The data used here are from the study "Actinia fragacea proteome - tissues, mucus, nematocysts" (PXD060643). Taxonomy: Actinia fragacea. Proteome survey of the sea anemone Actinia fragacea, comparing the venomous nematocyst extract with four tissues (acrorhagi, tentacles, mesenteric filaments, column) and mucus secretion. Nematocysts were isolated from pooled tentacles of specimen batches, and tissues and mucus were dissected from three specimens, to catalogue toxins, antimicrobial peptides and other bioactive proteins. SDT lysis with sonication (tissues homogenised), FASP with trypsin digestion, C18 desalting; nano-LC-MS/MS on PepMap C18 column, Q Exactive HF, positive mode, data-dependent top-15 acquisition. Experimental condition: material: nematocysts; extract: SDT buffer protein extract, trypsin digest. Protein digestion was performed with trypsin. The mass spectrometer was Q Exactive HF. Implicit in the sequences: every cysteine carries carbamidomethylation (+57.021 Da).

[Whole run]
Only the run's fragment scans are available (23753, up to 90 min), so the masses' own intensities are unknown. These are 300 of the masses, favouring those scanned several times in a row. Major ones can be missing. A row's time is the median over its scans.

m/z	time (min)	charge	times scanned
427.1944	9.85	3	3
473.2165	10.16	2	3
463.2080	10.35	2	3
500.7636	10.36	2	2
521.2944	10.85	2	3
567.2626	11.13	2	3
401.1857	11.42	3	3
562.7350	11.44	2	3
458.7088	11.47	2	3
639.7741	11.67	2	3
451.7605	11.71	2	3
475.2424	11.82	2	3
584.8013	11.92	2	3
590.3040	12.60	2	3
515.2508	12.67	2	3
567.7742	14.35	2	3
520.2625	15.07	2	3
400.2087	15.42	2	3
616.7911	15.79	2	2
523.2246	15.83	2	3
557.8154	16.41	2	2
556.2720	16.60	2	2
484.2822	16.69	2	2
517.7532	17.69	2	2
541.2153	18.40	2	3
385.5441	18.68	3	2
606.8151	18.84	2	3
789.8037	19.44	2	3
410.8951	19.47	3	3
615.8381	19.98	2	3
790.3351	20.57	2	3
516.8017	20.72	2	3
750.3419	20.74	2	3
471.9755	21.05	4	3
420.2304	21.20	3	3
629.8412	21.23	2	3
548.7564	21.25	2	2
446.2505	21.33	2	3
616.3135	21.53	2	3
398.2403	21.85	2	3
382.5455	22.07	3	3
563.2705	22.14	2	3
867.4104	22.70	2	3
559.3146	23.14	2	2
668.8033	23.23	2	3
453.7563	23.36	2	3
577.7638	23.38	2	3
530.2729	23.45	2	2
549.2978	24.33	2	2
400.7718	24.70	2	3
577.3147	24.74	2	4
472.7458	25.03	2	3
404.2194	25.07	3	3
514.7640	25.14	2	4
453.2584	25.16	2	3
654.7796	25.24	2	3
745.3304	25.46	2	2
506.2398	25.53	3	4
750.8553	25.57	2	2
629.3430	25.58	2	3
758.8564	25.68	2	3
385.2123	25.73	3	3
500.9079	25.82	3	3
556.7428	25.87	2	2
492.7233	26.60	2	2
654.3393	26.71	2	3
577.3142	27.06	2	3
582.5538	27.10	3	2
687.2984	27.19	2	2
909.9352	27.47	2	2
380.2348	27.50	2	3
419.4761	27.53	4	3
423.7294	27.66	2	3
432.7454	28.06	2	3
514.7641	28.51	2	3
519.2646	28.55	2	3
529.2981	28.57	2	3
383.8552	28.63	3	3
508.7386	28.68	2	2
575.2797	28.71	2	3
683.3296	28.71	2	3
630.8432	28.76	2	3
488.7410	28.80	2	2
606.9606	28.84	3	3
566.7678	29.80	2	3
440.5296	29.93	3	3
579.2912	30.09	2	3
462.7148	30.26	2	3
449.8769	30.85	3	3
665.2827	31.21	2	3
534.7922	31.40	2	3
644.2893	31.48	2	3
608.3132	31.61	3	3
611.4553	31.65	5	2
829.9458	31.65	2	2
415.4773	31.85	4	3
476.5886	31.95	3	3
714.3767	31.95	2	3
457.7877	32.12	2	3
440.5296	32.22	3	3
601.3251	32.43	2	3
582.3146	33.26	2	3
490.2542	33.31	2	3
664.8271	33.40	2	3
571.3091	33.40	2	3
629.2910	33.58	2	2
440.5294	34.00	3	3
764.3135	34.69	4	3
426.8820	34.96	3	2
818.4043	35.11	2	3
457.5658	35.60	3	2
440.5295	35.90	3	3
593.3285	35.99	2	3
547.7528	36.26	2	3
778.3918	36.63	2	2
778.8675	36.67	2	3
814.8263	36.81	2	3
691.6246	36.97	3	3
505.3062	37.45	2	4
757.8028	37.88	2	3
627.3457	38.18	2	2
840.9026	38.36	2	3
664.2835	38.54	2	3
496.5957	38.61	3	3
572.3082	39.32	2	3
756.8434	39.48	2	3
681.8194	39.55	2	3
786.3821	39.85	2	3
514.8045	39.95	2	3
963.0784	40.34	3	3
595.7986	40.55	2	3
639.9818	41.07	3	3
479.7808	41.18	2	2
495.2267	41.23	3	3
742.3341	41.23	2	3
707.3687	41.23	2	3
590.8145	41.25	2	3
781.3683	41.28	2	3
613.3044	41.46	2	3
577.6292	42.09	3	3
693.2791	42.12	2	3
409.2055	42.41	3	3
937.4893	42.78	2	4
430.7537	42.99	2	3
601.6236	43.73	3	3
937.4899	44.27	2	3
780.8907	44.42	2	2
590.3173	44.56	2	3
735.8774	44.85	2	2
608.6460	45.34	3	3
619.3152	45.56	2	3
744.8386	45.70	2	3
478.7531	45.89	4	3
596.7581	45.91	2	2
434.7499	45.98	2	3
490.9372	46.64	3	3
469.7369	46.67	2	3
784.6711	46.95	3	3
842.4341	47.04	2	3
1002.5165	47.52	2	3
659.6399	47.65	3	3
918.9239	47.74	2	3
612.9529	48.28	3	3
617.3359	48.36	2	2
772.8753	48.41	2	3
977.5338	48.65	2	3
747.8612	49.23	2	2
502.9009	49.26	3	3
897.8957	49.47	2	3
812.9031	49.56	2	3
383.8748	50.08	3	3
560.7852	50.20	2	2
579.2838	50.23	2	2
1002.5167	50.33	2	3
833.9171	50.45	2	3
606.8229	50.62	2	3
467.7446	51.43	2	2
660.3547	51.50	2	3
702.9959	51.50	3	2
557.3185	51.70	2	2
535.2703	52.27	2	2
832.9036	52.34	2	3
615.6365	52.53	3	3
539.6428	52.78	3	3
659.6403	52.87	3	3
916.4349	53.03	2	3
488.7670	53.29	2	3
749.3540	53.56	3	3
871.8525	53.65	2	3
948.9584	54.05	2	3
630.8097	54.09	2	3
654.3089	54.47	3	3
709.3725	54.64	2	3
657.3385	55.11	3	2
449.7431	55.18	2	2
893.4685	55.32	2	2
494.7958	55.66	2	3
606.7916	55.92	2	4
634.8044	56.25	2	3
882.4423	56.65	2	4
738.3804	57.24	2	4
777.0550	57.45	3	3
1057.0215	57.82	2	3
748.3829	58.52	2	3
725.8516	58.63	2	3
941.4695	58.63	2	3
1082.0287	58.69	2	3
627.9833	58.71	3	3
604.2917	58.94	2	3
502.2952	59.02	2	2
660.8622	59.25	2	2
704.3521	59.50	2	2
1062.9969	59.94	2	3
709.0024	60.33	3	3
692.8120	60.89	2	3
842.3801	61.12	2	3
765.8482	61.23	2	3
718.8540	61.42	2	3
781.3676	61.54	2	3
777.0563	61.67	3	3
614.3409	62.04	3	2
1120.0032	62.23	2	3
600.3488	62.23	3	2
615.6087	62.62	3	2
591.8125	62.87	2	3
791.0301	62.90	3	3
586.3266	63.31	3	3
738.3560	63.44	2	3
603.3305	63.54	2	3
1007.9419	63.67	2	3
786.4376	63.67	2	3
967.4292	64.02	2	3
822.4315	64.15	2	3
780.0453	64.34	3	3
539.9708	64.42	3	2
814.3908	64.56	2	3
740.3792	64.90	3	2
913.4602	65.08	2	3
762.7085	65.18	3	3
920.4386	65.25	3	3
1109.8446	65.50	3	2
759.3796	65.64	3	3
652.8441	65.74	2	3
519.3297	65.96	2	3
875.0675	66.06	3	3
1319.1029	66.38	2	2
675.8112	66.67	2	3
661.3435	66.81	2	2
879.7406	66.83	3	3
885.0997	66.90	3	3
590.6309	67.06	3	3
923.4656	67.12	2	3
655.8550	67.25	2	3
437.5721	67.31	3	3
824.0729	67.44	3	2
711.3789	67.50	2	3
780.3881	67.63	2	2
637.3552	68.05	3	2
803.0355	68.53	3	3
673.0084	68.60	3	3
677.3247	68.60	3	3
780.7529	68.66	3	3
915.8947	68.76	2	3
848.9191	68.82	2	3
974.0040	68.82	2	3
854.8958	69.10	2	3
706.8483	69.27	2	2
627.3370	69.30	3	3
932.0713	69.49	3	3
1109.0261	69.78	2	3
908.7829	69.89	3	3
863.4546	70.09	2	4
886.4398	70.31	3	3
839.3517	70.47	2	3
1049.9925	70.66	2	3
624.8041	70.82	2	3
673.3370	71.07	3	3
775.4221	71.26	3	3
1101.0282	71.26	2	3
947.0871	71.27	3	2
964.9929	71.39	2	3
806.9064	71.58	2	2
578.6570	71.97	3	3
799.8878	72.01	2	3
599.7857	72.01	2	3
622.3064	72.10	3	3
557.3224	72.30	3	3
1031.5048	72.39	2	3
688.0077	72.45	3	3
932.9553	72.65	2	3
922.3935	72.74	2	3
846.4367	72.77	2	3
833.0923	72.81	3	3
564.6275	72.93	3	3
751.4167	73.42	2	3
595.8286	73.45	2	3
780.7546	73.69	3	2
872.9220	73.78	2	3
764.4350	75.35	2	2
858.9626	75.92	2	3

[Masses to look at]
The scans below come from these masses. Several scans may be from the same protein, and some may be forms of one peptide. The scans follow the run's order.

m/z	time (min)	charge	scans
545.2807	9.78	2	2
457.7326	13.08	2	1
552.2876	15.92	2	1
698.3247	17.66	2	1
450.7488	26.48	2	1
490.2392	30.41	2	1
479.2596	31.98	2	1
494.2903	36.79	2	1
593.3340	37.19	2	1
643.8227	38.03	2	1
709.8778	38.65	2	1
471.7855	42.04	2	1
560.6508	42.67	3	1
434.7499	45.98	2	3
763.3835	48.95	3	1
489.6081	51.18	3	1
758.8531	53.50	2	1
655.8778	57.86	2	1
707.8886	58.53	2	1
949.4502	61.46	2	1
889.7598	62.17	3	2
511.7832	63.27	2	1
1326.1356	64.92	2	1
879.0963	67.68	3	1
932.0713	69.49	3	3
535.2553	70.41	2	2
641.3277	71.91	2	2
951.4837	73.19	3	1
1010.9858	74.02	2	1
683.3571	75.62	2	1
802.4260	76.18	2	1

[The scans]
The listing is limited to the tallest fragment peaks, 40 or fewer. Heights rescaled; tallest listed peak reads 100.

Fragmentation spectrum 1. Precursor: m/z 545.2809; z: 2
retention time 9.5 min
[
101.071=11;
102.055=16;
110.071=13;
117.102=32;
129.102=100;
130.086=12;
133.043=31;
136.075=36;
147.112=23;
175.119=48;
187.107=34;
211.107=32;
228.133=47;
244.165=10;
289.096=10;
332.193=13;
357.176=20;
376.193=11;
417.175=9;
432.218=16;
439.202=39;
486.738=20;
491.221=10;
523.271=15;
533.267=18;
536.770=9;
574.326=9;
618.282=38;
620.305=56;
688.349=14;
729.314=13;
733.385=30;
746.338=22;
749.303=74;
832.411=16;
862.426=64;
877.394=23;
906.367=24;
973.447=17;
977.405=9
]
Marked peaks: 101.071: Q immonium, 102.055: E immonium, 129.102: y1-H2O, 130.086: y1-NH3, 147.112: y1, 211.107: b2-NH3, 228.133: b2, 332.193: y3, 357.176: b3, 486.738: y9-H2O^2, 533.267: y5, 536.770: prec-NH3^2, 620.305: y6, 733.385: y7, 862.426: y8, 973.447: y9-NH3
Top hit: VQEISSNGQK
Reliability: near certain
Close rivals: none
Likely co-fragmented peptide: LACQGEGAER (2+), giving 175.119: y1, 432.218: y4, 618.282: y6, 746.338: y7, 906.367: y8, 977.405: y9

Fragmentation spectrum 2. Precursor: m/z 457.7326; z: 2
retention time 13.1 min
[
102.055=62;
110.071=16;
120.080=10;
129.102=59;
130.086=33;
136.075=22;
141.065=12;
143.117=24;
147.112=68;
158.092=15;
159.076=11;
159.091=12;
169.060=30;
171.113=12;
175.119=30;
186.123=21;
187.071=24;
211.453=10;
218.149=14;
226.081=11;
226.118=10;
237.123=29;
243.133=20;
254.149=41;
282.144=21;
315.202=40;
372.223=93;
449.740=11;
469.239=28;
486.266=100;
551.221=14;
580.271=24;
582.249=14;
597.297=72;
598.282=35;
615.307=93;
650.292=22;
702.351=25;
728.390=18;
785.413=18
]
Marked peaks: 102.055: a1, 129.102: y1-H2O, 130.086: y1-NH3, 143.117: internal GL-CO, 147.112: y1, 159.076: a2, 169.060: b2-H2O, 171.113: internal GL, 187.071: b2, 218.149: y2, 226.118: internal GPA, 243.133: internal LE, 282.144: b3-H2O, 315.202: y3, 372.223: y4, 469.239: y5-NH3, 486.266: y5, 582.249: b6-H2O, 597.297: y6-H2O, 598.282: y6-NH3, 615.307: y6, 728.390: y7, 785.413: y8
Top hit: EGLENGPAK
Reliability: near certain
Close rivals: none

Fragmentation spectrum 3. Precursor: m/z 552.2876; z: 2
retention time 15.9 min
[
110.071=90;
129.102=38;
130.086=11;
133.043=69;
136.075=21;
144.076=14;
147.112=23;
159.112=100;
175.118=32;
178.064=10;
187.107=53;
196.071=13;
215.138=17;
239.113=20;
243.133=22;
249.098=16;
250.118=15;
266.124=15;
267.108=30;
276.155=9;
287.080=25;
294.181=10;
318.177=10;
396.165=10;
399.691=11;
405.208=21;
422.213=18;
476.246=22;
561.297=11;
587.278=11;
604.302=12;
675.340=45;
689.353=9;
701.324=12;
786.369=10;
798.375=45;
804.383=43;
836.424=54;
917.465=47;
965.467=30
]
Marked peaks: 129.102: y1-H2O, 130.086: y1-NH3, 147.112: y1, 159.112: a2, 187.107: b2, 318.177: y3, 405.208: y4, 476.246: y5, 587.278: y6-NH3, 604.302: y6, 675.340: y7, 786.369: y8-H2O, 804.383: y8, 917.465: y9
Top hit: SVLEAQASGNK
Reliability: near certain
Close rivals: none
Likely co-fragmented peptide: HEFQAEVSR (2+), giving 175.118: y1, 267.108: b2, 561.297: y5, 689.353: y6, 836.424: y7, 965.467: y8

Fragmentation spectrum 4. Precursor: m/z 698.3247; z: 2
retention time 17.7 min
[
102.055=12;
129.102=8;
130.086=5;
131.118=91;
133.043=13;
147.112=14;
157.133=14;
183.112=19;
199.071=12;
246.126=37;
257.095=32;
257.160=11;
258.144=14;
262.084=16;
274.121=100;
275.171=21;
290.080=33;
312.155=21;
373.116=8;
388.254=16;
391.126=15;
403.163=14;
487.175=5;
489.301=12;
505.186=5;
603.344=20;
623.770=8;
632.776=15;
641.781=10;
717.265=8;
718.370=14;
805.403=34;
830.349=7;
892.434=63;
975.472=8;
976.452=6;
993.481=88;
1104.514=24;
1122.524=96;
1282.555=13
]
Marked peaks: 102.055: E immonium, 129.102: y1-H2O, 130.086: y1-NH3, 133.043: C(cam) immonium, 147.112: y1, 246.126: a2, 257.160: y2-H2O, 258.144: y2-NH3, 262.084: internal CE-CO, 274.121: b2, 275.171: y2, 290.080: internal CE, 373.116: internal CET-H2O, 388.254: y3, 391.126: internal CET, 403.163: b3, 489.301: y4, 603.344: y5, 632.776: y11-H2O^2, 641.781: y11^2, 718.370: y6, 805.403: y7, 892.434: y8, 975.472: y9-H2O, 976.452: y9-NH3, 993.481: y9, 1104.514: y10-H2O, 1122.524: y10, 1282.555: y11
Top hit: LCETSSDNTLQK
Reliability: near certain
Close rivals: none

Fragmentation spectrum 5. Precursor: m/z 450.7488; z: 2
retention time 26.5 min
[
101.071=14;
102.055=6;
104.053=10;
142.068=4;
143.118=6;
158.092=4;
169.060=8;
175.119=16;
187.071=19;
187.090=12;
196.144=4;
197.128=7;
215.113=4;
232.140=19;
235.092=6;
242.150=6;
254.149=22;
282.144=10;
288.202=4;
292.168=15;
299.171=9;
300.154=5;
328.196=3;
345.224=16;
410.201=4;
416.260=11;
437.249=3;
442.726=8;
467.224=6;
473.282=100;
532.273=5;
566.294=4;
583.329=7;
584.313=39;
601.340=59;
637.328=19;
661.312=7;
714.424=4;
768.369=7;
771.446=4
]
Marked peaks: 101.071: Q immonium, 102.055: a1, 158.092: y1-NH3, 169.060: b2-H2O, 175.119: y1, 187.071: b2, 215.113: y2-NH3, 232.140: y2, 242.150: internal IQ, 282.144: b3-H2O, 299.171: internal GIQ, 300.154: b3, 328.196: y3-NH3, 345.224: y3, 410.201: b4-H2O, 416.260: y4, 467.224: b5-H2O, 473.282: y5, 584.313: y6-NH3, 601.340: y6, 714.424: y7, 771.446: y8
Top hit: EGIQGALGR
Reliability: near certain
Close rivals: none

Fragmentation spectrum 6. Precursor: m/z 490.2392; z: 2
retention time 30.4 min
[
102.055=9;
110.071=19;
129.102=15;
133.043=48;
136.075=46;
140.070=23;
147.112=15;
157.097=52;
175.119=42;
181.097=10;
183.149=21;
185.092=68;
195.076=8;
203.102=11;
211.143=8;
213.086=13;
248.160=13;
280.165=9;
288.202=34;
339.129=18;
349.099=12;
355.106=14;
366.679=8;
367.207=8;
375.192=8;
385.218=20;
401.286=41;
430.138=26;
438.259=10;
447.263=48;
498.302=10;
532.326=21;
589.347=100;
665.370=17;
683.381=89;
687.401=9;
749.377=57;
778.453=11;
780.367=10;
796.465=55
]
Marked peaks: 102.055: a1, 133.043: C(cam) immonium, 175.119: y1, 203.102: a2, 213.086: b2-H2O, 288.202: y2, 349.099: internal CGM, 366.679: y6-NH3^2, 375.192: y6^2, 401.286: y3, 430.138: b4-H2O, 532.326: y4, 589.347: y5, 749.377: y6
Top hit: ETCGMILR
Reliability: near certain
Close rivals: none

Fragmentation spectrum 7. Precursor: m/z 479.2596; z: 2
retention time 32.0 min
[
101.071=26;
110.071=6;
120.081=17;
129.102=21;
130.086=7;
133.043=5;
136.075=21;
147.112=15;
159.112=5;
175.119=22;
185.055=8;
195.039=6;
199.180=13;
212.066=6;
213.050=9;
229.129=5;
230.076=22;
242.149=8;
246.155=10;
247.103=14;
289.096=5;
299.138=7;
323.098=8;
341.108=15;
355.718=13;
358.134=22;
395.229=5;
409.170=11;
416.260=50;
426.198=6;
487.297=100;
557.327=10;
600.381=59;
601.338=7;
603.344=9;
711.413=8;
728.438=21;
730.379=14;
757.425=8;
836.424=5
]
Marked peaks: 101.071: Q immonium, 175.119: y1, 212.066: b2-H2O, 213.050: b2-NH3, 229.129: y2-NH3, 230.076: b2, 242.149: internal QI, 246.155: y2, 341.108: b3-NH3, 358.134: b3, 416.260: y4, 487.297: y5, 600.381: y6, 711.413: y7-NH3, 728.438: y7
Top hit: DNQIAGLAR
Reliability: near certain
Close rivals: none

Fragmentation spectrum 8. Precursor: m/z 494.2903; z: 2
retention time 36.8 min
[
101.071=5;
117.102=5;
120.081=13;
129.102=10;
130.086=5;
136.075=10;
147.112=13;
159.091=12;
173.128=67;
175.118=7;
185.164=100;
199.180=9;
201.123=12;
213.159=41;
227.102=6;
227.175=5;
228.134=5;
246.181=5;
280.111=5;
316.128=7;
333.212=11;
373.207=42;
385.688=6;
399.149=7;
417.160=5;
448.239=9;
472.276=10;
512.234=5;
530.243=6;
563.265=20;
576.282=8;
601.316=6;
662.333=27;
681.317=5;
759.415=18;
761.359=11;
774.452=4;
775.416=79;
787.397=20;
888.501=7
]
Marked peaks: 129.102: y1-H2O, 130.086: y1-NH3, 147.112: y1, 185.164: a2, 199.180: internal IL-CO, 213.159: b2, 227.175: internal IL, 246.181: y2, 333.212: y3, 417.160: internal VDDS, 448.239: y4, 563.265: y5, 662.333: y6, 775.416: y7, 888.501: y8
Top hit: VILVDDSVK
Reliability: near certain
Close rivals: none
Likely co-fragmented peptide: TVWEVPEK (2+), giving 201.123: b2, 373.207: y3, 472.276: y4, 601.316: y5, 787.397: y6

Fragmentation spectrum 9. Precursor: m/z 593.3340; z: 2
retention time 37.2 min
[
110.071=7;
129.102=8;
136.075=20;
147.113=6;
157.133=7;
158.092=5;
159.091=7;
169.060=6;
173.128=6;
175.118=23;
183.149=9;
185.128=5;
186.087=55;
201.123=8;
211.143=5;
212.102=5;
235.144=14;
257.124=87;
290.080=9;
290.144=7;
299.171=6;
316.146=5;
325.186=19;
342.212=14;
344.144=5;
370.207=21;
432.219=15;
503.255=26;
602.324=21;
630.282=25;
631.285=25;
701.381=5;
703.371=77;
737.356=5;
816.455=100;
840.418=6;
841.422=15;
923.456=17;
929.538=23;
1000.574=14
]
Marked peaks: 157.133: internal AI-CO, 158.092: a2, 169.060: b2-NH3, 173.128: internal TV-CO, 175.118: y1, 185.128: internal AI, 186.087: b2, 201.123: internal TV, 257.124: b3, 299.171: internal NAI, 342.212: a4, 370.207: b4, 432.219: y4, 503.255: y5, 602.324: y6, 703.371: y7, 816.455: y8, 929.538: y9, 1000.574: y10
Top hit: ANAIITVAGAER
Reliability: near certain
Close rivals: none

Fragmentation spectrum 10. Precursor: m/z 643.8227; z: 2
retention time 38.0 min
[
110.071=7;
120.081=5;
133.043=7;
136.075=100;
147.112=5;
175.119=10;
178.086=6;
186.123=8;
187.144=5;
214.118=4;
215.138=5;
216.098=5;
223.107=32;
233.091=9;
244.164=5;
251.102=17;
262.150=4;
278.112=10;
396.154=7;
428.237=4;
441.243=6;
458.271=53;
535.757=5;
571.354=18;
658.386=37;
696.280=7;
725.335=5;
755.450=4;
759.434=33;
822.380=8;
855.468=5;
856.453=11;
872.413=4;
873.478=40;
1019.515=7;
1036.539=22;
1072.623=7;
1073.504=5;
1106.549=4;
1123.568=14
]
Marked peaks: 136.075: Y immonium, 175.119: y1, 216.098: internal NT, 223.107: a2, 233.091: b2-H2O, 251.102: b2, 262.150: y2, 278.112: internal YN, 396.154: b3-H2O, 428.237: y8-H2O^2, 441.243: y4-NH3, 458.271: y4, 571.354: y5, 658.386: y6, 759.434: y7, 855.468: y8-H2O, 856.453: y8-NH3, 873.478: y8, 1019.515: y9-NH3, 1036.539: y9, 1106.549: y10-NH3, 1123.568: y10
Top hit: YSYNTSLPVSR
Reliability: near certain
Close rivals: none

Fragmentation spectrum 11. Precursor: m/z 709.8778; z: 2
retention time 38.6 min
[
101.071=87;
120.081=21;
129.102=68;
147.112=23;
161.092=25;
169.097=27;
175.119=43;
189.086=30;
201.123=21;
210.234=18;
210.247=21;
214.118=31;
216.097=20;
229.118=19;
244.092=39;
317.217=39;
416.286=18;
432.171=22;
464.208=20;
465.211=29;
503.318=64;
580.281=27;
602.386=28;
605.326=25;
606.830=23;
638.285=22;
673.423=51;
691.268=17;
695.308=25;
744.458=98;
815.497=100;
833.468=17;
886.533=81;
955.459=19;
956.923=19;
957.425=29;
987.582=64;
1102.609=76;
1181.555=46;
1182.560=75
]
Marked peaks: 101.071: Q immonium, 129.102: y1-H2O, 147.112: y1, 161.092: a2, 189.086: b2, 214.118: internal AAA, 216.097: internal SQ, 244.092: internal QD, 317.217: y3, 416.286: y4, 432.171: b4, 503.318: y5, 602.386: y6, 606.830: y13-H2O^2, 673.423: y7, 744.458: y8, 815.497: y9, 886.533: y10, 987.582: y11, 1102.609: y12
Top hit: TSQDTAAAAVSVGLK
Reliability: near certain
Close rivals: none

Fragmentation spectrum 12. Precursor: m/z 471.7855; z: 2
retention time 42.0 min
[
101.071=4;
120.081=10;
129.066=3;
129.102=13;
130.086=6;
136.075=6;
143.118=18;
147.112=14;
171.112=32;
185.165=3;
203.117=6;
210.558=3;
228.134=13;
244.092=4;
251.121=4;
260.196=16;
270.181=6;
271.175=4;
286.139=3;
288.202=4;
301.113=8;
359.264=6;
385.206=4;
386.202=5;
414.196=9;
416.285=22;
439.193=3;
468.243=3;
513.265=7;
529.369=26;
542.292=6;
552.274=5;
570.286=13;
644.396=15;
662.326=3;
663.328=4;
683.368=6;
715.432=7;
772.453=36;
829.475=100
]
Marked peaks: 101.071: internal GA-CO, 129.066: internal GA, 129.102: y1-H2O, 130.086: y1-NH3, 143.118: a2, 147.112: y1, 171.112: b2, 228.134: b3, 244.092: internal GAD, 260.196: y2, 270.181: internal IGV, 286.139: internal DIG, 301.113: internal GGAD, 359.264: y3, 385.206: internal DIGV, 386.202: a5, 414.196: b5, 416.285: y4, 529.369: y5, 644.396: y6, 683.368: b8, 715.432: y7, 772.453: y8, 829.475: y9
Top hit: LGGADIGVLK
Reliability: near certain
Close rivals: none

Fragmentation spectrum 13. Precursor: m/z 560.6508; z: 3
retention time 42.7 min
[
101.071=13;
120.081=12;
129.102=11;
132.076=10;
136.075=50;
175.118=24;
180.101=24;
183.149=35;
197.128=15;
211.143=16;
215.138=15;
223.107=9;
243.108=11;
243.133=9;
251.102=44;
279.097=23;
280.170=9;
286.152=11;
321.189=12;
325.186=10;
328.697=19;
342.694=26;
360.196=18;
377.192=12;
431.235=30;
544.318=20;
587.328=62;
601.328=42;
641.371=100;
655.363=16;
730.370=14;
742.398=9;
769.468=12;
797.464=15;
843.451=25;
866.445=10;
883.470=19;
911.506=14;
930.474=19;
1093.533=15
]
Marked peaks: 101.071: Q immonium, 136.075: Y immonium, 175.118: y1, 183.149: internal PI-CO, 211.143: internal PI, 243.108: internal NQ, 286.152: y2-NH3, 321.189: y6^2, 325.186: internal PIN, 342.694: b6^2, 360.196: y3, 377.192: b3, 431.235: y4, 544.318: y5, 587.328: b5, 641.371: y6, 769.468: a7, 797.464: b7, 866.445: y8-NH3, 883.470: y8, 911.506: b8
Top hit: GRYPIPINQPLAGQR
Reliability: near certain
Close rivals: none
Likely co-fragmented peptide: LM[Oxidation]DTLYSTSPHFVR (3+), giving 655.363: y5, 742.398: y6, 930.474: y8, 1093.533: y9

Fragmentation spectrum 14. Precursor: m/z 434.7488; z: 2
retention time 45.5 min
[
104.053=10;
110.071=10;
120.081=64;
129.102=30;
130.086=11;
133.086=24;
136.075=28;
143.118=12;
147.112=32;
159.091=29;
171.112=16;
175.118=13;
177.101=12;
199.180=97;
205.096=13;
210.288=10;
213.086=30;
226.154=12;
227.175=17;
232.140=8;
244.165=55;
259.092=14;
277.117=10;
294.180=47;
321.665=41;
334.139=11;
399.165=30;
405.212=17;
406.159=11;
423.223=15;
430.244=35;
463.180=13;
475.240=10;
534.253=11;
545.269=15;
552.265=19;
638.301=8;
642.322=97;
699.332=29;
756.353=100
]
Marked peaks: 129.102: y1-H2O, 130.086: y1-NH3, 147.112: y1, 159.091: W immonium, 199.180: a2, 213.086: internal PD, 226.154: y2-H2O, 227.175: b2, 244.165: y2, 321.665: y5^2, 399.165: internal PDW, 430.244: y3, 545.269: y4, 642.322: y5
Top hit: ILPDWPK
Reliability: near certain
Close rivals: none

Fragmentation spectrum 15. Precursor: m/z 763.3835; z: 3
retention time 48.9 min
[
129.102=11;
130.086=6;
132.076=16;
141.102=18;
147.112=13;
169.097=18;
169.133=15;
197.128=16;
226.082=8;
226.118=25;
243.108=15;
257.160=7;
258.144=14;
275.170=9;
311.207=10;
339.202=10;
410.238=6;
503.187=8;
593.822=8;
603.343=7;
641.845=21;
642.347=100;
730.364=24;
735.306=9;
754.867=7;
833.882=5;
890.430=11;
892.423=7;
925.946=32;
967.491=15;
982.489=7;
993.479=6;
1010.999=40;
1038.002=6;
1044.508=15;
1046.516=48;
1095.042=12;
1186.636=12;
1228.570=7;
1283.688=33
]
Relative to scan 4, the neutral mass is about 892.49 Da heavier. Shared peaks include that scan's y1, y2, y5 and y9.
Marked peaks: 129.102: y1-H2O, 130.086: y1-NH3, 147.112: y1, 169.133: a2, 197.128: b2, 226.118: internal PAG, 257.160: y2-H2O, 258.144: y2-NH3, 275.170: y2, 339.202: internal PAGL, 410.238: internal PAGLA, 603.343: y5, 730.364: y20^3, 833.882: y14^2, 890.430: y15^2, 925.946: y16^2, 982.489: y17^2, 993.479: y9, 1010.999: y18^2, 1038.002: y19-NH3^2, 1046.516: y19^2, 1095.042: y20^2
Top hit: VPAGLAIDRLCETSSDNTLQK
Reliability: very likely
Close rivals: none

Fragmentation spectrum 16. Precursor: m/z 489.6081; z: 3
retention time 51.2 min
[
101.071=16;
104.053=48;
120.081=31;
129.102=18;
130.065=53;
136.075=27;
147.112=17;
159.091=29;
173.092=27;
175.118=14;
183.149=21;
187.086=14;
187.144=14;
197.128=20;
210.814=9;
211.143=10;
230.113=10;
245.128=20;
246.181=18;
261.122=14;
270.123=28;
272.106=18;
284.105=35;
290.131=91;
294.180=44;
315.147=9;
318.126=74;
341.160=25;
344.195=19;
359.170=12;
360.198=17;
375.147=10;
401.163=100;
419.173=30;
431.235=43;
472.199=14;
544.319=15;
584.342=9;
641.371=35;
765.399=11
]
Against scan 13, this peptide measures about 213.13 Da lighter. Recurring here: that scan's y1, y3, y4, y5 and y6. Shifted by that mass: scan 13's b7 to 584.342 (b5 here).
Marked peaks: 101.071: Q immonium, 136.075: Y immonium, 175.118: y1, 261.122: b2, 360.198: y3, 431.235: y4, 544.319: y5, 584.342: b5, 641.371: y6
Top hit: YPIPINQPLAGQR
Reliability: near certain
Close rivals: none

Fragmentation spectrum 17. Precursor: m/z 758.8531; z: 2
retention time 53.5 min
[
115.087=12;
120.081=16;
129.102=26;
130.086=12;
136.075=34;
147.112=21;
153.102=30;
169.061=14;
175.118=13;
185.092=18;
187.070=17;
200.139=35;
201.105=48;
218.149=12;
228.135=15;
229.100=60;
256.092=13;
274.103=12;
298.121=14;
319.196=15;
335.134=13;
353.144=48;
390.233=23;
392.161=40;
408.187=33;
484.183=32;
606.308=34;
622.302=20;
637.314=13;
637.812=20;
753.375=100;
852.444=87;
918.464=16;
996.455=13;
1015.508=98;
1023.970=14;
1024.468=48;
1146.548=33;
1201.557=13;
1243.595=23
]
Marked peaks: 120.081: F immonium, 129.102: y1-H2O, 130.086: y1-NH3, 136.075: Y immonium, 147.112: y1, 169.061: b2-H2O, 185.092: internal SP, 187.070: b2, 200.139: y2-H2O, 201.105: internal PM-CO, 218.149: y2, 229.100: internal PM, 256.092: b3-H2O, 274.103: b3, 319.196: y3, 353.144: b4-H2O, 390.233: y4, 392.161: internal PMY, 484.183: b5-H2O, 606.308: y6, 622.302: y11^2, 753.375: y7, 852.444: y8, 1015.508: y9, 1146.548: y10, 1243.595: y11
Top hit: EGSPMYVFTDATAK
Reliability: near certain
Close rivals: none

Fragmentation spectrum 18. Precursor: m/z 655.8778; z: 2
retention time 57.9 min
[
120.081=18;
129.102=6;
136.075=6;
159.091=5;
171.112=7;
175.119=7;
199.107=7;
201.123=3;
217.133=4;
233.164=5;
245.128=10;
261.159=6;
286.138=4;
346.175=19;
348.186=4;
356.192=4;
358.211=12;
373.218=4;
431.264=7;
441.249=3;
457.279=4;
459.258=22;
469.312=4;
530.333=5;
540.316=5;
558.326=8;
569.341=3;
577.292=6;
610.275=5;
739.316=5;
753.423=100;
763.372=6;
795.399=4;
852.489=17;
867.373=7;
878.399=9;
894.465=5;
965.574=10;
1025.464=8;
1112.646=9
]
Marked peaks: 120.081: F immonium, 171.112: a2, 175.119: y1, 199.107: b2, 217.133: internal PF-CO, 233.164: internal FL-CO, 245.128: internal PF, 261.159: internal FL, 346.175: b3, 356.192: y3-NH3, 358.211: internal PFL, 373.218: y3, 431.264: a4, 441.249: b4-H2O, 457.279: internal PFLV, 459.258: b4, 530.333: a5, 540.316: b5-H2O, 558.326: b5, 569.341: y5, 753.423: y7, 852.489: y8, 965.574: y9, 1112.646: y10
Top hit: TPFLVPSPVPTR
Reliability: near certain
Close rivals: none

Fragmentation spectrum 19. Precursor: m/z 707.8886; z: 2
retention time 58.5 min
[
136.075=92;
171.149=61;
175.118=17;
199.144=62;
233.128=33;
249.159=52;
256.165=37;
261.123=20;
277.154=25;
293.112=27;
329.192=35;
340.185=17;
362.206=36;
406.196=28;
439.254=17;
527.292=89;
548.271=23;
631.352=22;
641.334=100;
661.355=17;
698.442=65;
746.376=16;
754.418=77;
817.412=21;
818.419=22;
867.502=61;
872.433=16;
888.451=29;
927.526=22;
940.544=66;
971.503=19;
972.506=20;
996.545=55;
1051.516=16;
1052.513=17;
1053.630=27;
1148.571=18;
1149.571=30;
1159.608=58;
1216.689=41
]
Marked peaks: 136.075: Y immonium, 175.118: y1, 249.159: internal IY-CO, 256.165: b3, 277.154: internal IY, 293.112: internal YE, 329.192: y3, 406.196: internal IYE, 527.292: y5, 548.271: b5, 641.334: y6, 661.355: b6, 754.418: y7, 867.502: y8, 996.545: y9, 1159.608: y10
Top hit: AAIYELINPTPGR
Reliability: near certain
Close rivals: none
Likely co-fragmented peptide: KGEDLLESVPYAADTIQNR (3+), giving 631.352: y5, 746.376: y6, 817.412: y7, 872.433: b8, 888.451: y8, 971.503: b9, 1051.516: y9, 1148.571: y10

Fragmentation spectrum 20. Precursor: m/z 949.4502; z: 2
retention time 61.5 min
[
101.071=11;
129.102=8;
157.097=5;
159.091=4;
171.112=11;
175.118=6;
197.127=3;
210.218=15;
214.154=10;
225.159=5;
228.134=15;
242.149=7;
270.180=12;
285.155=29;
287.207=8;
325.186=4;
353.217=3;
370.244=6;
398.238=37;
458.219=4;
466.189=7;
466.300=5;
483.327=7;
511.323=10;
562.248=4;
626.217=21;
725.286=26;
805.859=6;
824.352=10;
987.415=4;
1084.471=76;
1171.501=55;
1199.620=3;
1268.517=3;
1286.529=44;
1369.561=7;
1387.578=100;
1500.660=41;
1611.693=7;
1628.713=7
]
Marked peaks: 101.071: Q immonium, 129.102: internal GV-CO, 157.097: internal GV, 171.112: b2, 175.118: y1, 214.154: internal QI-CO, 228.134: internal VQ, 242.149: internal QI, 270.180: b3, 285.155: internal GVQ, 370.244: a4, 398.238: b4, 466.189: y3, 483.327: a5, 511.323: b5, 626.217: y4, 725.286: y5, 805.859: y13-H2O^2, 824.352: y6, 987.415: y7, 1084.471: y8, 1171.501: y9, 1268.517: y10-H2O, 1286.529: y10, 1369.561: y11-H2O, 1387.578: y11, 1500.660: y12, 1611.693: y13-NH3, 1628.713: y13
Top hit: IGVQITDSPYVVCCMR
Reliability: near certain
Close rivals: none

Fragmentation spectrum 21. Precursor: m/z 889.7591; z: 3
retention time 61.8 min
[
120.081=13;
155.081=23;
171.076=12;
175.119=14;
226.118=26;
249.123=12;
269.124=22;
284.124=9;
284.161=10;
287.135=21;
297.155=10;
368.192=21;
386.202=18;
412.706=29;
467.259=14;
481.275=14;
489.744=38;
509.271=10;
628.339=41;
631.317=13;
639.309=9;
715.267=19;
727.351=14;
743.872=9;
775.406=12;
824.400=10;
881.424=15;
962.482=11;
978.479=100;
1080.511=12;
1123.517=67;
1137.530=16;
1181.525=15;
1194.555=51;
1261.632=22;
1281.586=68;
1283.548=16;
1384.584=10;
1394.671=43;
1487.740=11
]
Marked peaks: 175.119: y1, 226.118: internal GAP, 284.124: internal PGE, 284.161: internal P[Oxidation]GL, 297.155: internal APGA, 412.706: y8^2, 467.259: internal PGAAGL, 489.744: y10^2, 509.271: internal PGAP[Oxidation]GL, 631.317: y13^2, 715.267: b8, 727.351: y7, 743.872: y16^2, 824.400: y8, 881.424: y9, 978.479: y10, 1181.525: b14, 1261.632: y13
Top hit: GDPGEMGAPGAAGLPGAP[Oxidation]GLPGPP[Oxidation]GPMGPR
Reliability: long shot
Close rivals: GDPGEMGAPGAAGLPGAP[Oxidation]GLPGPPGPM[Oxidation]GPR - long shot

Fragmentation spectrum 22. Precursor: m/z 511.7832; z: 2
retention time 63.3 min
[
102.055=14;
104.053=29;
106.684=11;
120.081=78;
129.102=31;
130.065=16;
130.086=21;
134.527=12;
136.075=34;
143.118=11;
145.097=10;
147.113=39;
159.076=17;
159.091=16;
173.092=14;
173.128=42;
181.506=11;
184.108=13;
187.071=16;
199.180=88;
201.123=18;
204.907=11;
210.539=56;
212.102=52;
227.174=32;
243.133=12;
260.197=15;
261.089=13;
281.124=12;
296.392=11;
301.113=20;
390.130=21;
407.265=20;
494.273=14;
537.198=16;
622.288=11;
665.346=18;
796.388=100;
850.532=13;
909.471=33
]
Marked peaks: 102.055: E immonium, 104.053: M immonium, 120.081: F immonium, 129.102: y1-H2O, 130.086: y1-NH3, 147.113: y1, 199.180: a2, 227.174: b2, 260.197: y2, 261.089: internal ME, 390.130: internal MEE, 407.265: y3, 537.198: internal MEEF, 665.346: y5, 796.388: y6, 909.471: y7
Top hit: ILMEEFLK
Reliability: near certain
Close rivals: none

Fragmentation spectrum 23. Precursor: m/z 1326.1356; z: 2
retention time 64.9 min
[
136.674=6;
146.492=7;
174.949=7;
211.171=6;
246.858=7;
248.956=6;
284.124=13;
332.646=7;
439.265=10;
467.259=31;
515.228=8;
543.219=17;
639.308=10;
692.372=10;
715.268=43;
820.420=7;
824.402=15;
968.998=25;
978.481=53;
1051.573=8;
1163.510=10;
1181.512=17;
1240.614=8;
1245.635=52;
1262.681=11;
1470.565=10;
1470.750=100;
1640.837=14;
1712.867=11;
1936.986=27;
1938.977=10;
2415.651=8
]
Marked peaks: 284.124: internal PGE, 467.259: internal PGAAGL, 543.219: internal PGEMGA, 715.268: b8, 824.402: y8, 968.998: y22^2, 978.481: y10, 1163.510: b14-H2O, 1181.512: b14, 1245.635: y13, 1470.750: y16, 1640.837: y18, 1936.986: y22
Top hit: GDPGEMGAPGAAGLPGAPGLPGPPGPM[Oxidation]GPR
Reliability: toss-up
Close rivals: none

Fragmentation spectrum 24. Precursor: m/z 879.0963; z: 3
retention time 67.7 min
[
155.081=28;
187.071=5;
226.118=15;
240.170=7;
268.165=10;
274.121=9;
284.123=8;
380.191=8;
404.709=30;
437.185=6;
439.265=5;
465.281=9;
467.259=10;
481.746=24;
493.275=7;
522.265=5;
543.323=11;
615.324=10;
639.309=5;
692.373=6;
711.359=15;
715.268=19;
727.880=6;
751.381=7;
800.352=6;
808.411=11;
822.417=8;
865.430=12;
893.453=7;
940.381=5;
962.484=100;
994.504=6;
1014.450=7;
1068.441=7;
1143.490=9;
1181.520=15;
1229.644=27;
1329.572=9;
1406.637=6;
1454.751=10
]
Marked peaks: 155.081: internal PG, 187.071: internal GE, 226.118: internal GAP, 268.165: internal GLP, 284.123: internal PGE, 380.191: internal PGAPG, 404.709: y8^2, 467.259: internal PGAAGL, 481.746: y10^2, 493.275: internal PGAPGL, 615.324: y13^2, 711.359: y7, 715.268: b8, 727.880: y16^2, 808.411: y8, 865.430: y9, 940.381: b11, 962.484: y10, 1068.441: b13, 1181.520: b14, 1229.644: y13, 1406.637: b17, 1454.751: y16
Top hit: GDPGEMGAPGAAGLPGAPGLPGPPGPMGPR
Reliability: very likely
Close rivals: none

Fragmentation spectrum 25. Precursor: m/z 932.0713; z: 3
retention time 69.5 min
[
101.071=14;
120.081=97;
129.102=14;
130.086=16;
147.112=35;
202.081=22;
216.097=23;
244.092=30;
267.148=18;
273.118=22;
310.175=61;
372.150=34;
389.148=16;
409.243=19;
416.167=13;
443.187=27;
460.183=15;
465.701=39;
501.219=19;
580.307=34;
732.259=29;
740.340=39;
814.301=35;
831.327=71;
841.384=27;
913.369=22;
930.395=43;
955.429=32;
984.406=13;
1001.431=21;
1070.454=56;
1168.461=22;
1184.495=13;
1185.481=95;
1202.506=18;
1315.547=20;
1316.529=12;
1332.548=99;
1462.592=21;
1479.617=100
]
Marked peaks: 101.071: Q immonium, 120.081: F immonium, 129.102: y1-H2O, 130.086: y1-NH3, 147.112: y1, 202.081: internal SN, 216.097: a2, 244.092: b2, 273.118: internal ASN, 310.175: y2, 372.150: b3, 389.148: internal CEV, 409.243: y3, 443.187: b4, 460.183: internal ACEV, 580.307: y5, 732.259: b6, 740.340: y6, 814.301: b7-NH3, 831.327: b7, 841.384: y7, 913.369: b8-NH3, 930.395: b8, 955.429: y8, 984.406: b9-NH3, 1001.431: b9, 1070.454: y9, 1168.461: y10-NH3, 1184.495: b11-H2O, 1185.481: y10, 1202.506: b11, 1332.548: y11, 1462.592: y12-NH3, 1479.617: y12
Top hit: NEQACEVVASNIFFDDNTCGNVYK
Reliability: near certain
Close rivals: none

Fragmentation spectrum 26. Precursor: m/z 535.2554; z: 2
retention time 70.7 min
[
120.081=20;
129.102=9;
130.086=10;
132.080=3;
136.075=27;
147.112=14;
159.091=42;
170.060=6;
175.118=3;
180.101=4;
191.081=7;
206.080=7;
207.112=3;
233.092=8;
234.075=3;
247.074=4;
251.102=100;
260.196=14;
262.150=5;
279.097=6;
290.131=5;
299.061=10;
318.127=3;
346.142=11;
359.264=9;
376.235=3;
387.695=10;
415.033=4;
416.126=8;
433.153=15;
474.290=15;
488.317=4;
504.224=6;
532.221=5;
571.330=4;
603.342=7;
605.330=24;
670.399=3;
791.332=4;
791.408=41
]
Marked peaks: 129.102: y1-H2O, 130.086: y1-NH3, 136.075: Y immonium, 147.112: y1, 159.091: W immonium, 247.074: internal MD, 251.102: a2, 260.196: y2, 279.097: b2, 290.131: internal WM-CO, 318.127: internal WM, 346.142: internal MDV, 359.264: y3, 387.695: y6-NH3^2, 433.153: internal WMD, 474.290: y4, 532.221: internal WMDV, 605.330: y5, 791.408: y6
Top hit: DYWMDVLK
Reliability: near certain
Close rivals: none

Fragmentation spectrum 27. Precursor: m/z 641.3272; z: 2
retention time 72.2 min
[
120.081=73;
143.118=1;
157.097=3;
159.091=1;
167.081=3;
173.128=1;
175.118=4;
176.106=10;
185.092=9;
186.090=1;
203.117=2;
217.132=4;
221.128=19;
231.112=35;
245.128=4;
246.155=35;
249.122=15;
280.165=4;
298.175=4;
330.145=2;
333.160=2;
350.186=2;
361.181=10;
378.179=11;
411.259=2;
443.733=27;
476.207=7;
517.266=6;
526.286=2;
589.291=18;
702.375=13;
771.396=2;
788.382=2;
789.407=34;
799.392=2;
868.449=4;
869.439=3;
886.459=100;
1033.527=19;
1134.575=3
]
Marked peaks: 120.081: F immonium, 157.097: internal PS-CO, 167.081: internal PS-H2O, 175.118: y1, 185.092: internal PS, 217.132: internal FP-CO, 221.128: a2, 231.112: b2-H2O, 245.128: internal FP, 246.155: y2, 249.122: b2, 280.165: internal PSI-H2O, 298.175: internal PSI, 361.181: y3, 378.179: b3-H2O, 411.259: internal PSIL, 443.733: y8^2, 476.207: y4, 517.266: y9^2, 526.286: internal PSILD, 589.291: y5, 702.375: y6, 771.396: y7-H2O, 789.407: y7, 868.449: y8-H2O, 869.439: y8-NH3, 886.459: y8, 1033.527: y9, 1134.575: y10
Top hit: FTFPSILDDAR
Reliability: near certain
Close rivals: none

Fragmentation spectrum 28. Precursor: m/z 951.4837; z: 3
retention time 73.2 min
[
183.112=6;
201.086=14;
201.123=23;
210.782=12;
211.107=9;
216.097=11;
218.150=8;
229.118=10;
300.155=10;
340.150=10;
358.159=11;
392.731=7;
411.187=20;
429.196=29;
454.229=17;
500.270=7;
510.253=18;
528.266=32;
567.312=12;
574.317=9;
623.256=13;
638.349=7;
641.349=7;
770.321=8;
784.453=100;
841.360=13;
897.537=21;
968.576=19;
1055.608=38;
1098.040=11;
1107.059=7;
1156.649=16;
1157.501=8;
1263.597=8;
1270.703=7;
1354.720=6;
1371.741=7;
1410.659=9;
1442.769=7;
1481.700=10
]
Marked peaks: 201.086: internal EA, 201.123: a2, 211.107: b2-H2O, 216.097: internal TN, 218.150: y2, 229.118: b2, 300.155: internal VEA, 340.150: b3-H2O, 358.159: b3, 392.731: y7^2, 411.187: b4-H2O, 429.196: b4, 454.229: internal PINE, 500.270: a5, 510.253: b5-H2O, 528.266: b5, 567.312: internal PINEI, 574.317: y5, 623.256: internal PDHCI, 638.349: internal PINEIA, 641.349: b6, 770.321: internal PDHCIF, 784.453: y7, 897.537: y8, 968.576: y9, 1055.608: y10, 1098.040: y20-NH3^2, 1156.649: y11, 1263.597: b11, 1270.703: y12, 1354.720: y13-NH3, 1371.741: y13, 1410.659: b12, 1442.769: y14, 1481.700: b13
Top hit: EVEAVIPDHCIFATNTSALPINEIAK
Reliability: very likely
Close rivals: none

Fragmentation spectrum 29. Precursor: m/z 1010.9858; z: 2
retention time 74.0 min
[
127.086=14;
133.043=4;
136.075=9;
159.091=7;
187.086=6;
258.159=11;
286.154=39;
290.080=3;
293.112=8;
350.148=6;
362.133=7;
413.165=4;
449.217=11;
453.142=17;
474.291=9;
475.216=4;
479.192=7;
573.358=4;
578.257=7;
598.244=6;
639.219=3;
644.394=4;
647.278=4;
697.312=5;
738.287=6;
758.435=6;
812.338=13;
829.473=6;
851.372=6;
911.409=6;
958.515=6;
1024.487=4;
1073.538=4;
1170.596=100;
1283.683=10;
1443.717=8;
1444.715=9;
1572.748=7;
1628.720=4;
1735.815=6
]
Marked peaks: 133.043: C(cam) immonium, 136.075: Y immonium, 159.091: W immonium, 258.159: a2, 286.154: b2, 290.080: internal EC, 293.112: internal YE, 350.148: internal WY, 413.165: internal PDEA, 449.217: b3, 453.142: internal YEC, 474.291: y4, 479.192: internal WYE, 573.358: y5, 578.257: b4, 598.244: internal PDEANA, 639.219: internal WYEC, 644.394: y6, 738.287: b5, 758.435: y7, 829.473: y8, 851.372: b6, 958.515: y9, 1073.538: y10, 1170.596: y11, 1283.683: y12, 1443.717: y13, 1444.715: y13 iso1, 1572.748: y14, 1735.815: y15
Top hit: VWYECIPDEANAVDVLK
Reliability: near certain
Close rivals: none

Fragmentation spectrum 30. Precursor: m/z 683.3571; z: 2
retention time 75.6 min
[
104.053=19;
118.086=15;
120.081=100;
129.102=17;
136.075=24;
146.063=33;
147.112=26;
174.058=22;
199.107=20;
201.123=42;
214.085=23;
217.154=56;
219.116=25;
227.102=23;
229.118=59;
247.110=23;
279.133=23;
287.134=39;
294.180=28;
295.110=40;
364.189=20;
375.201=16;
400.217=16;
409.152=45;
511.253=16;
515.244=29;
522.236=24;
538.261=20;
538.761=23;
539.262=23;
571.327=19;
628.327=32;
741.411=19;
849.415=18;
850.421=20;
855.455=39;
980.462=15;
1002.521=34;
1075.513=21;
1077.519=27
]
Marked peaks: 104.053: M immonium, 118.086: y1, 120.081: F immonium, 201.123: a2, 217.154: y2, 219.116: internal M[Oxidation]V-CO, 229.118: b2, 247.110: internal M[Oxidation]V, 287.134: internal TGQ, 295.110: internal FM[Oxidation], 364.189: y3, 375.201: internal LNF, 400.217: internal TGQI, 409.152: internal NFM[Oxidation], 511.253: y4, 515.244: b5, 522.236: internal LNFM[Oxidation], 628.327: b6, 741.411: b7, 855.455: b8, 1002.521: b9
Top hit: VETGQILNFM[Oxidation]VV
Reliability: near certain
Close rivals: none

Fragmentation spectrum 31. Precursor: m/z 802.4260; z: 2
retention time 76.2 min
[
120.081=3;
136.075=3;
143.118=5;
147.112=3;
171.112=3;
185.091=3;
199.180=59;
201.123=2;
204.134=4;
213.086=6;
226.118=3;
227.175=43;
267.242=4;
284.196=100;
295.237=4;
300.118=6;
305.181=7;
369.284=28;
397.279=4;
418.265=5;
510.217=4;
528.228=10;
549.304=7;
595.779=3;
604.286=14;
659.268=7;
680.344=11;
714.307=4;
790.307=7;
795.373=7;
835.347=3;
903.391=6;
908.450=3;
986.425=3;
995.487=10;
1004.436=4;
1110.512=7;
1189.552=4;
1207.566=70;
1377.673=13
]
Marked peaks: 143.118: internal IG-CO, 147.112: y1, 171.112: internal IG, 185.091: internal PD-CO, 199.180: a2, 201.123: internal SL, 204.134: y2, 213.086: internal PD, 227.175: b2, 284.196: b3, 300.118: internal PDS, 305.181: y3, 369.284: a4, 397.279: b4, 418.265: y4, 528.228: internal PDSLD, 549.304: y5, 595.779: y11-NH3^2, 604.286: y11^2, 659.268: internal PDSLDM, 680.344: y6, 795.373: y7, 908.450: y8, 995.487: y9, 1110.512: y10, 1189.552: y11-H2O, 1207.566: y11, 1377.673: y13
Top hit: LIGLPDSLDMMLTGK
Reliability: near certain
Close rivals: none

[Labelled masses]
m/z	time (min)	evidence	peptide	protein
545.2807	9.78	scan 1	VQEISSNGQK	Trifunctional enzyme subunit alpha, mitochondrial (A0A6P8ITU5)
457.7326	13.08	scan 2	EGLENGPAK	Trifunctional enzyme subunit alpha, mitochondrial (A0A6P8ITU5)
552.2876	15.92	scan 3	SVLEAQASGNK	von Willebrand factor A domain-containing protein 7-like (A0A6P8J0W6)
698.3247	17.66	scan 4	LCETSSDNTLQK	Cuticle collagen 1-like (A0A6P8IDG1)
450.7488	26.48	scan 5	EGIQGALGR	phosphoenolpyruvate carboxykinase (GTP) (A0A6P8IMW7)
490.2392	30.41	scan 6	ETCGMILR	von Willebrand factor A domain-containing protein 7-like (A0A6P8J0W6)
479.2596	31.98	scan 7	DNQIAGLAR	Trifunctional enzyme subunit alpha, mitochondrial (A0A6P8ITU5)
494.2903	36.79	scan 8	VILVDDSVK	von Willebrand factor A domain-containing protein 7-like (A0A6P8J0W6)
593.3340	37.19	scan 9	ANAIITVAGAER	von Willebrand factor A domain-containing protein 7-like (A0A6P8J0W6)
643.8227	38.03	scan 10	YSYNTSLPVSR	Proteasome subunit alpha type (A0A6P8ICJ1)
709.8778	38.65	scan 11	TSQDTAAAAVSVGLK	Trifunctional enzyme subunit alpha, mitochondrial (A0A6P8ITU5)
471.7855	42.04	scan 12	LGGADIGVLK	Trifunctional enzyme subunit alpha, mitochondrial (A0A6P8ITU5)
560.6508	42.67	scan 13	GRYPIPINQPLAGQR	von Willebrand factor A domain-containing protein 7-like (A0A6P8J0W6)
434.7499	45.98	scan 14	ILPDWPK	Cuticle collagen 1-like (A0A6P8IDG1)
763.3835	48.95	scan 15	VPAGLAIDRLCETSSDNTLQK	Cuticle collagen 1-like (A0A6P8IDG1)
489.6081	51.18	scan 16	YPIPINQPLAGQR	von Willebrand factor A domain-containing protein 7-like (A0A6P8J0W6)
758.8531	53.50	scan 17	EGSPMYVFTDATAK	von Willebrand factor A domain-containing protein 7-like (A0A6P8J0W6)
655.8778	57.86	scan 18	TPFLVPSPVPTR	Calcium-regulated heat stable protein 1-like (A0A6P8HT92)
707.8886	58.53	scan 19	AAIYELINPTPGR	von Willebrand factor A domain-containing protein 7-like (A0A6P8J0W6)
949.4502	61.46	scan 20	IGVQITDSPYVVCCMR	phosphoenolpyruvate carboxykinase (GTP) (A0A6P8IMW7)
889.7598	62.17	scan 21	GDPGEMGAPGAAGLPGAP[Oxidation]GLPGPP[Oxidation]GPMGPR (only a guess)	Cuticle collagen 1-like (A0A6P8IDG1), if the peptide is right
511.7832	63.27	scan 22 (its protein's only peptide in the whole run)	ILMEEFLK	RUS1 family protein C16orf58 homolog (A0A6P8H9F0) (rests on one peptide)
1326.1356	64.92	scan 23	GDPGEMGAPGAAGLPGAPGLPGPPGPM[Oxidation]GPR (uncertain)	Cuticle collagen 1-like (A0A6P8IDG1), if the peptide is right
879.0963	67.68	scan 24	GDPGEMGAPGAAGLPGAPGLPGPPGPMGPR	Cuticle collagen 1-like (A0A6P8IDG1)
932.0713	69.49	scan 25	NEQACEVVASNIFFDDNTCGNVYK	Cuticle collagen 1-like (A0A6P8IDG1)
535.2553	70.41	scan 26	DYWMDVLK	phosphoenolpyruvate carboxykinase (GTP) (A0A6P8IMW7)
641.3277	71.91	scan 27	FTFPSILDDAR	von Willebrand factor A domain-containing protein 7-like (A0A6P8J0W6)
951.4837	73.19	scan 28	EVEAVIPDHCIFATNTSALPINEIAK	Trifunctional enzyme subunit alpha, mitochondrial (A0A6P8ITU5)
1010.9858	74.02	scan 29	VWYECIPDEANAVDVLK	Cuticle collagen 1-like (A0A6P8IDG1)
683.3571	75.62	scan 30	VETGQILNFM[Oxidation]VV	a variant or close relative of von Willebrand factor A domain-containing protein 7-like (A0A6P8J0W6)
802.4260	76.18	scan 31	LIGLPDSLDMMLTGK	Trifunctional enzyme subunit alpha, mitochondrial (A0A6P8ITU5)

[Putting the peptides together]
- Scans 1, 2, 7, 11, 12, 28 and 31: 7 peptides of Trifunctional enzyme subunit alpha, mitochondrial (LOC116304116, A0A6P8ITU5, Actinia tenebrosa). These scans cover residues 124-133, 199-213, 321-329, 402-410, 472-497, 528-542 and 622-631 of its 772 residues.
- Scans 3, 6, 8, 9, 13, 16, 17, 19, 27 and 30: 10 peptides of von Willebrand factor A domain-containing protein 7-like (LOC116307139, A0A6P8J0W6, Actinia tenebrosa) or of its close relatives.
- Scans 4, 14, 15, 24, 25 and 29: 6 peptides of Cuticle collagen 1-like (LOC116299669, A0A6P8IDG1, Actinia tenebrosa). These scans cover residues 28-34, 125-154, 200-220, 227-250 and 254-270 of its 292 residues. Scans 21 and 23 may belong here too.
- Scans 5, 20 and 26: 3 peptides of phosphoenolpyruvate carboxykinase (GTP) (LOC116303070, A0A6P8IMW7, Actinia tenebrosa). These scans cover residues 129-137, 178-193 and 604-611 of its 644 residues.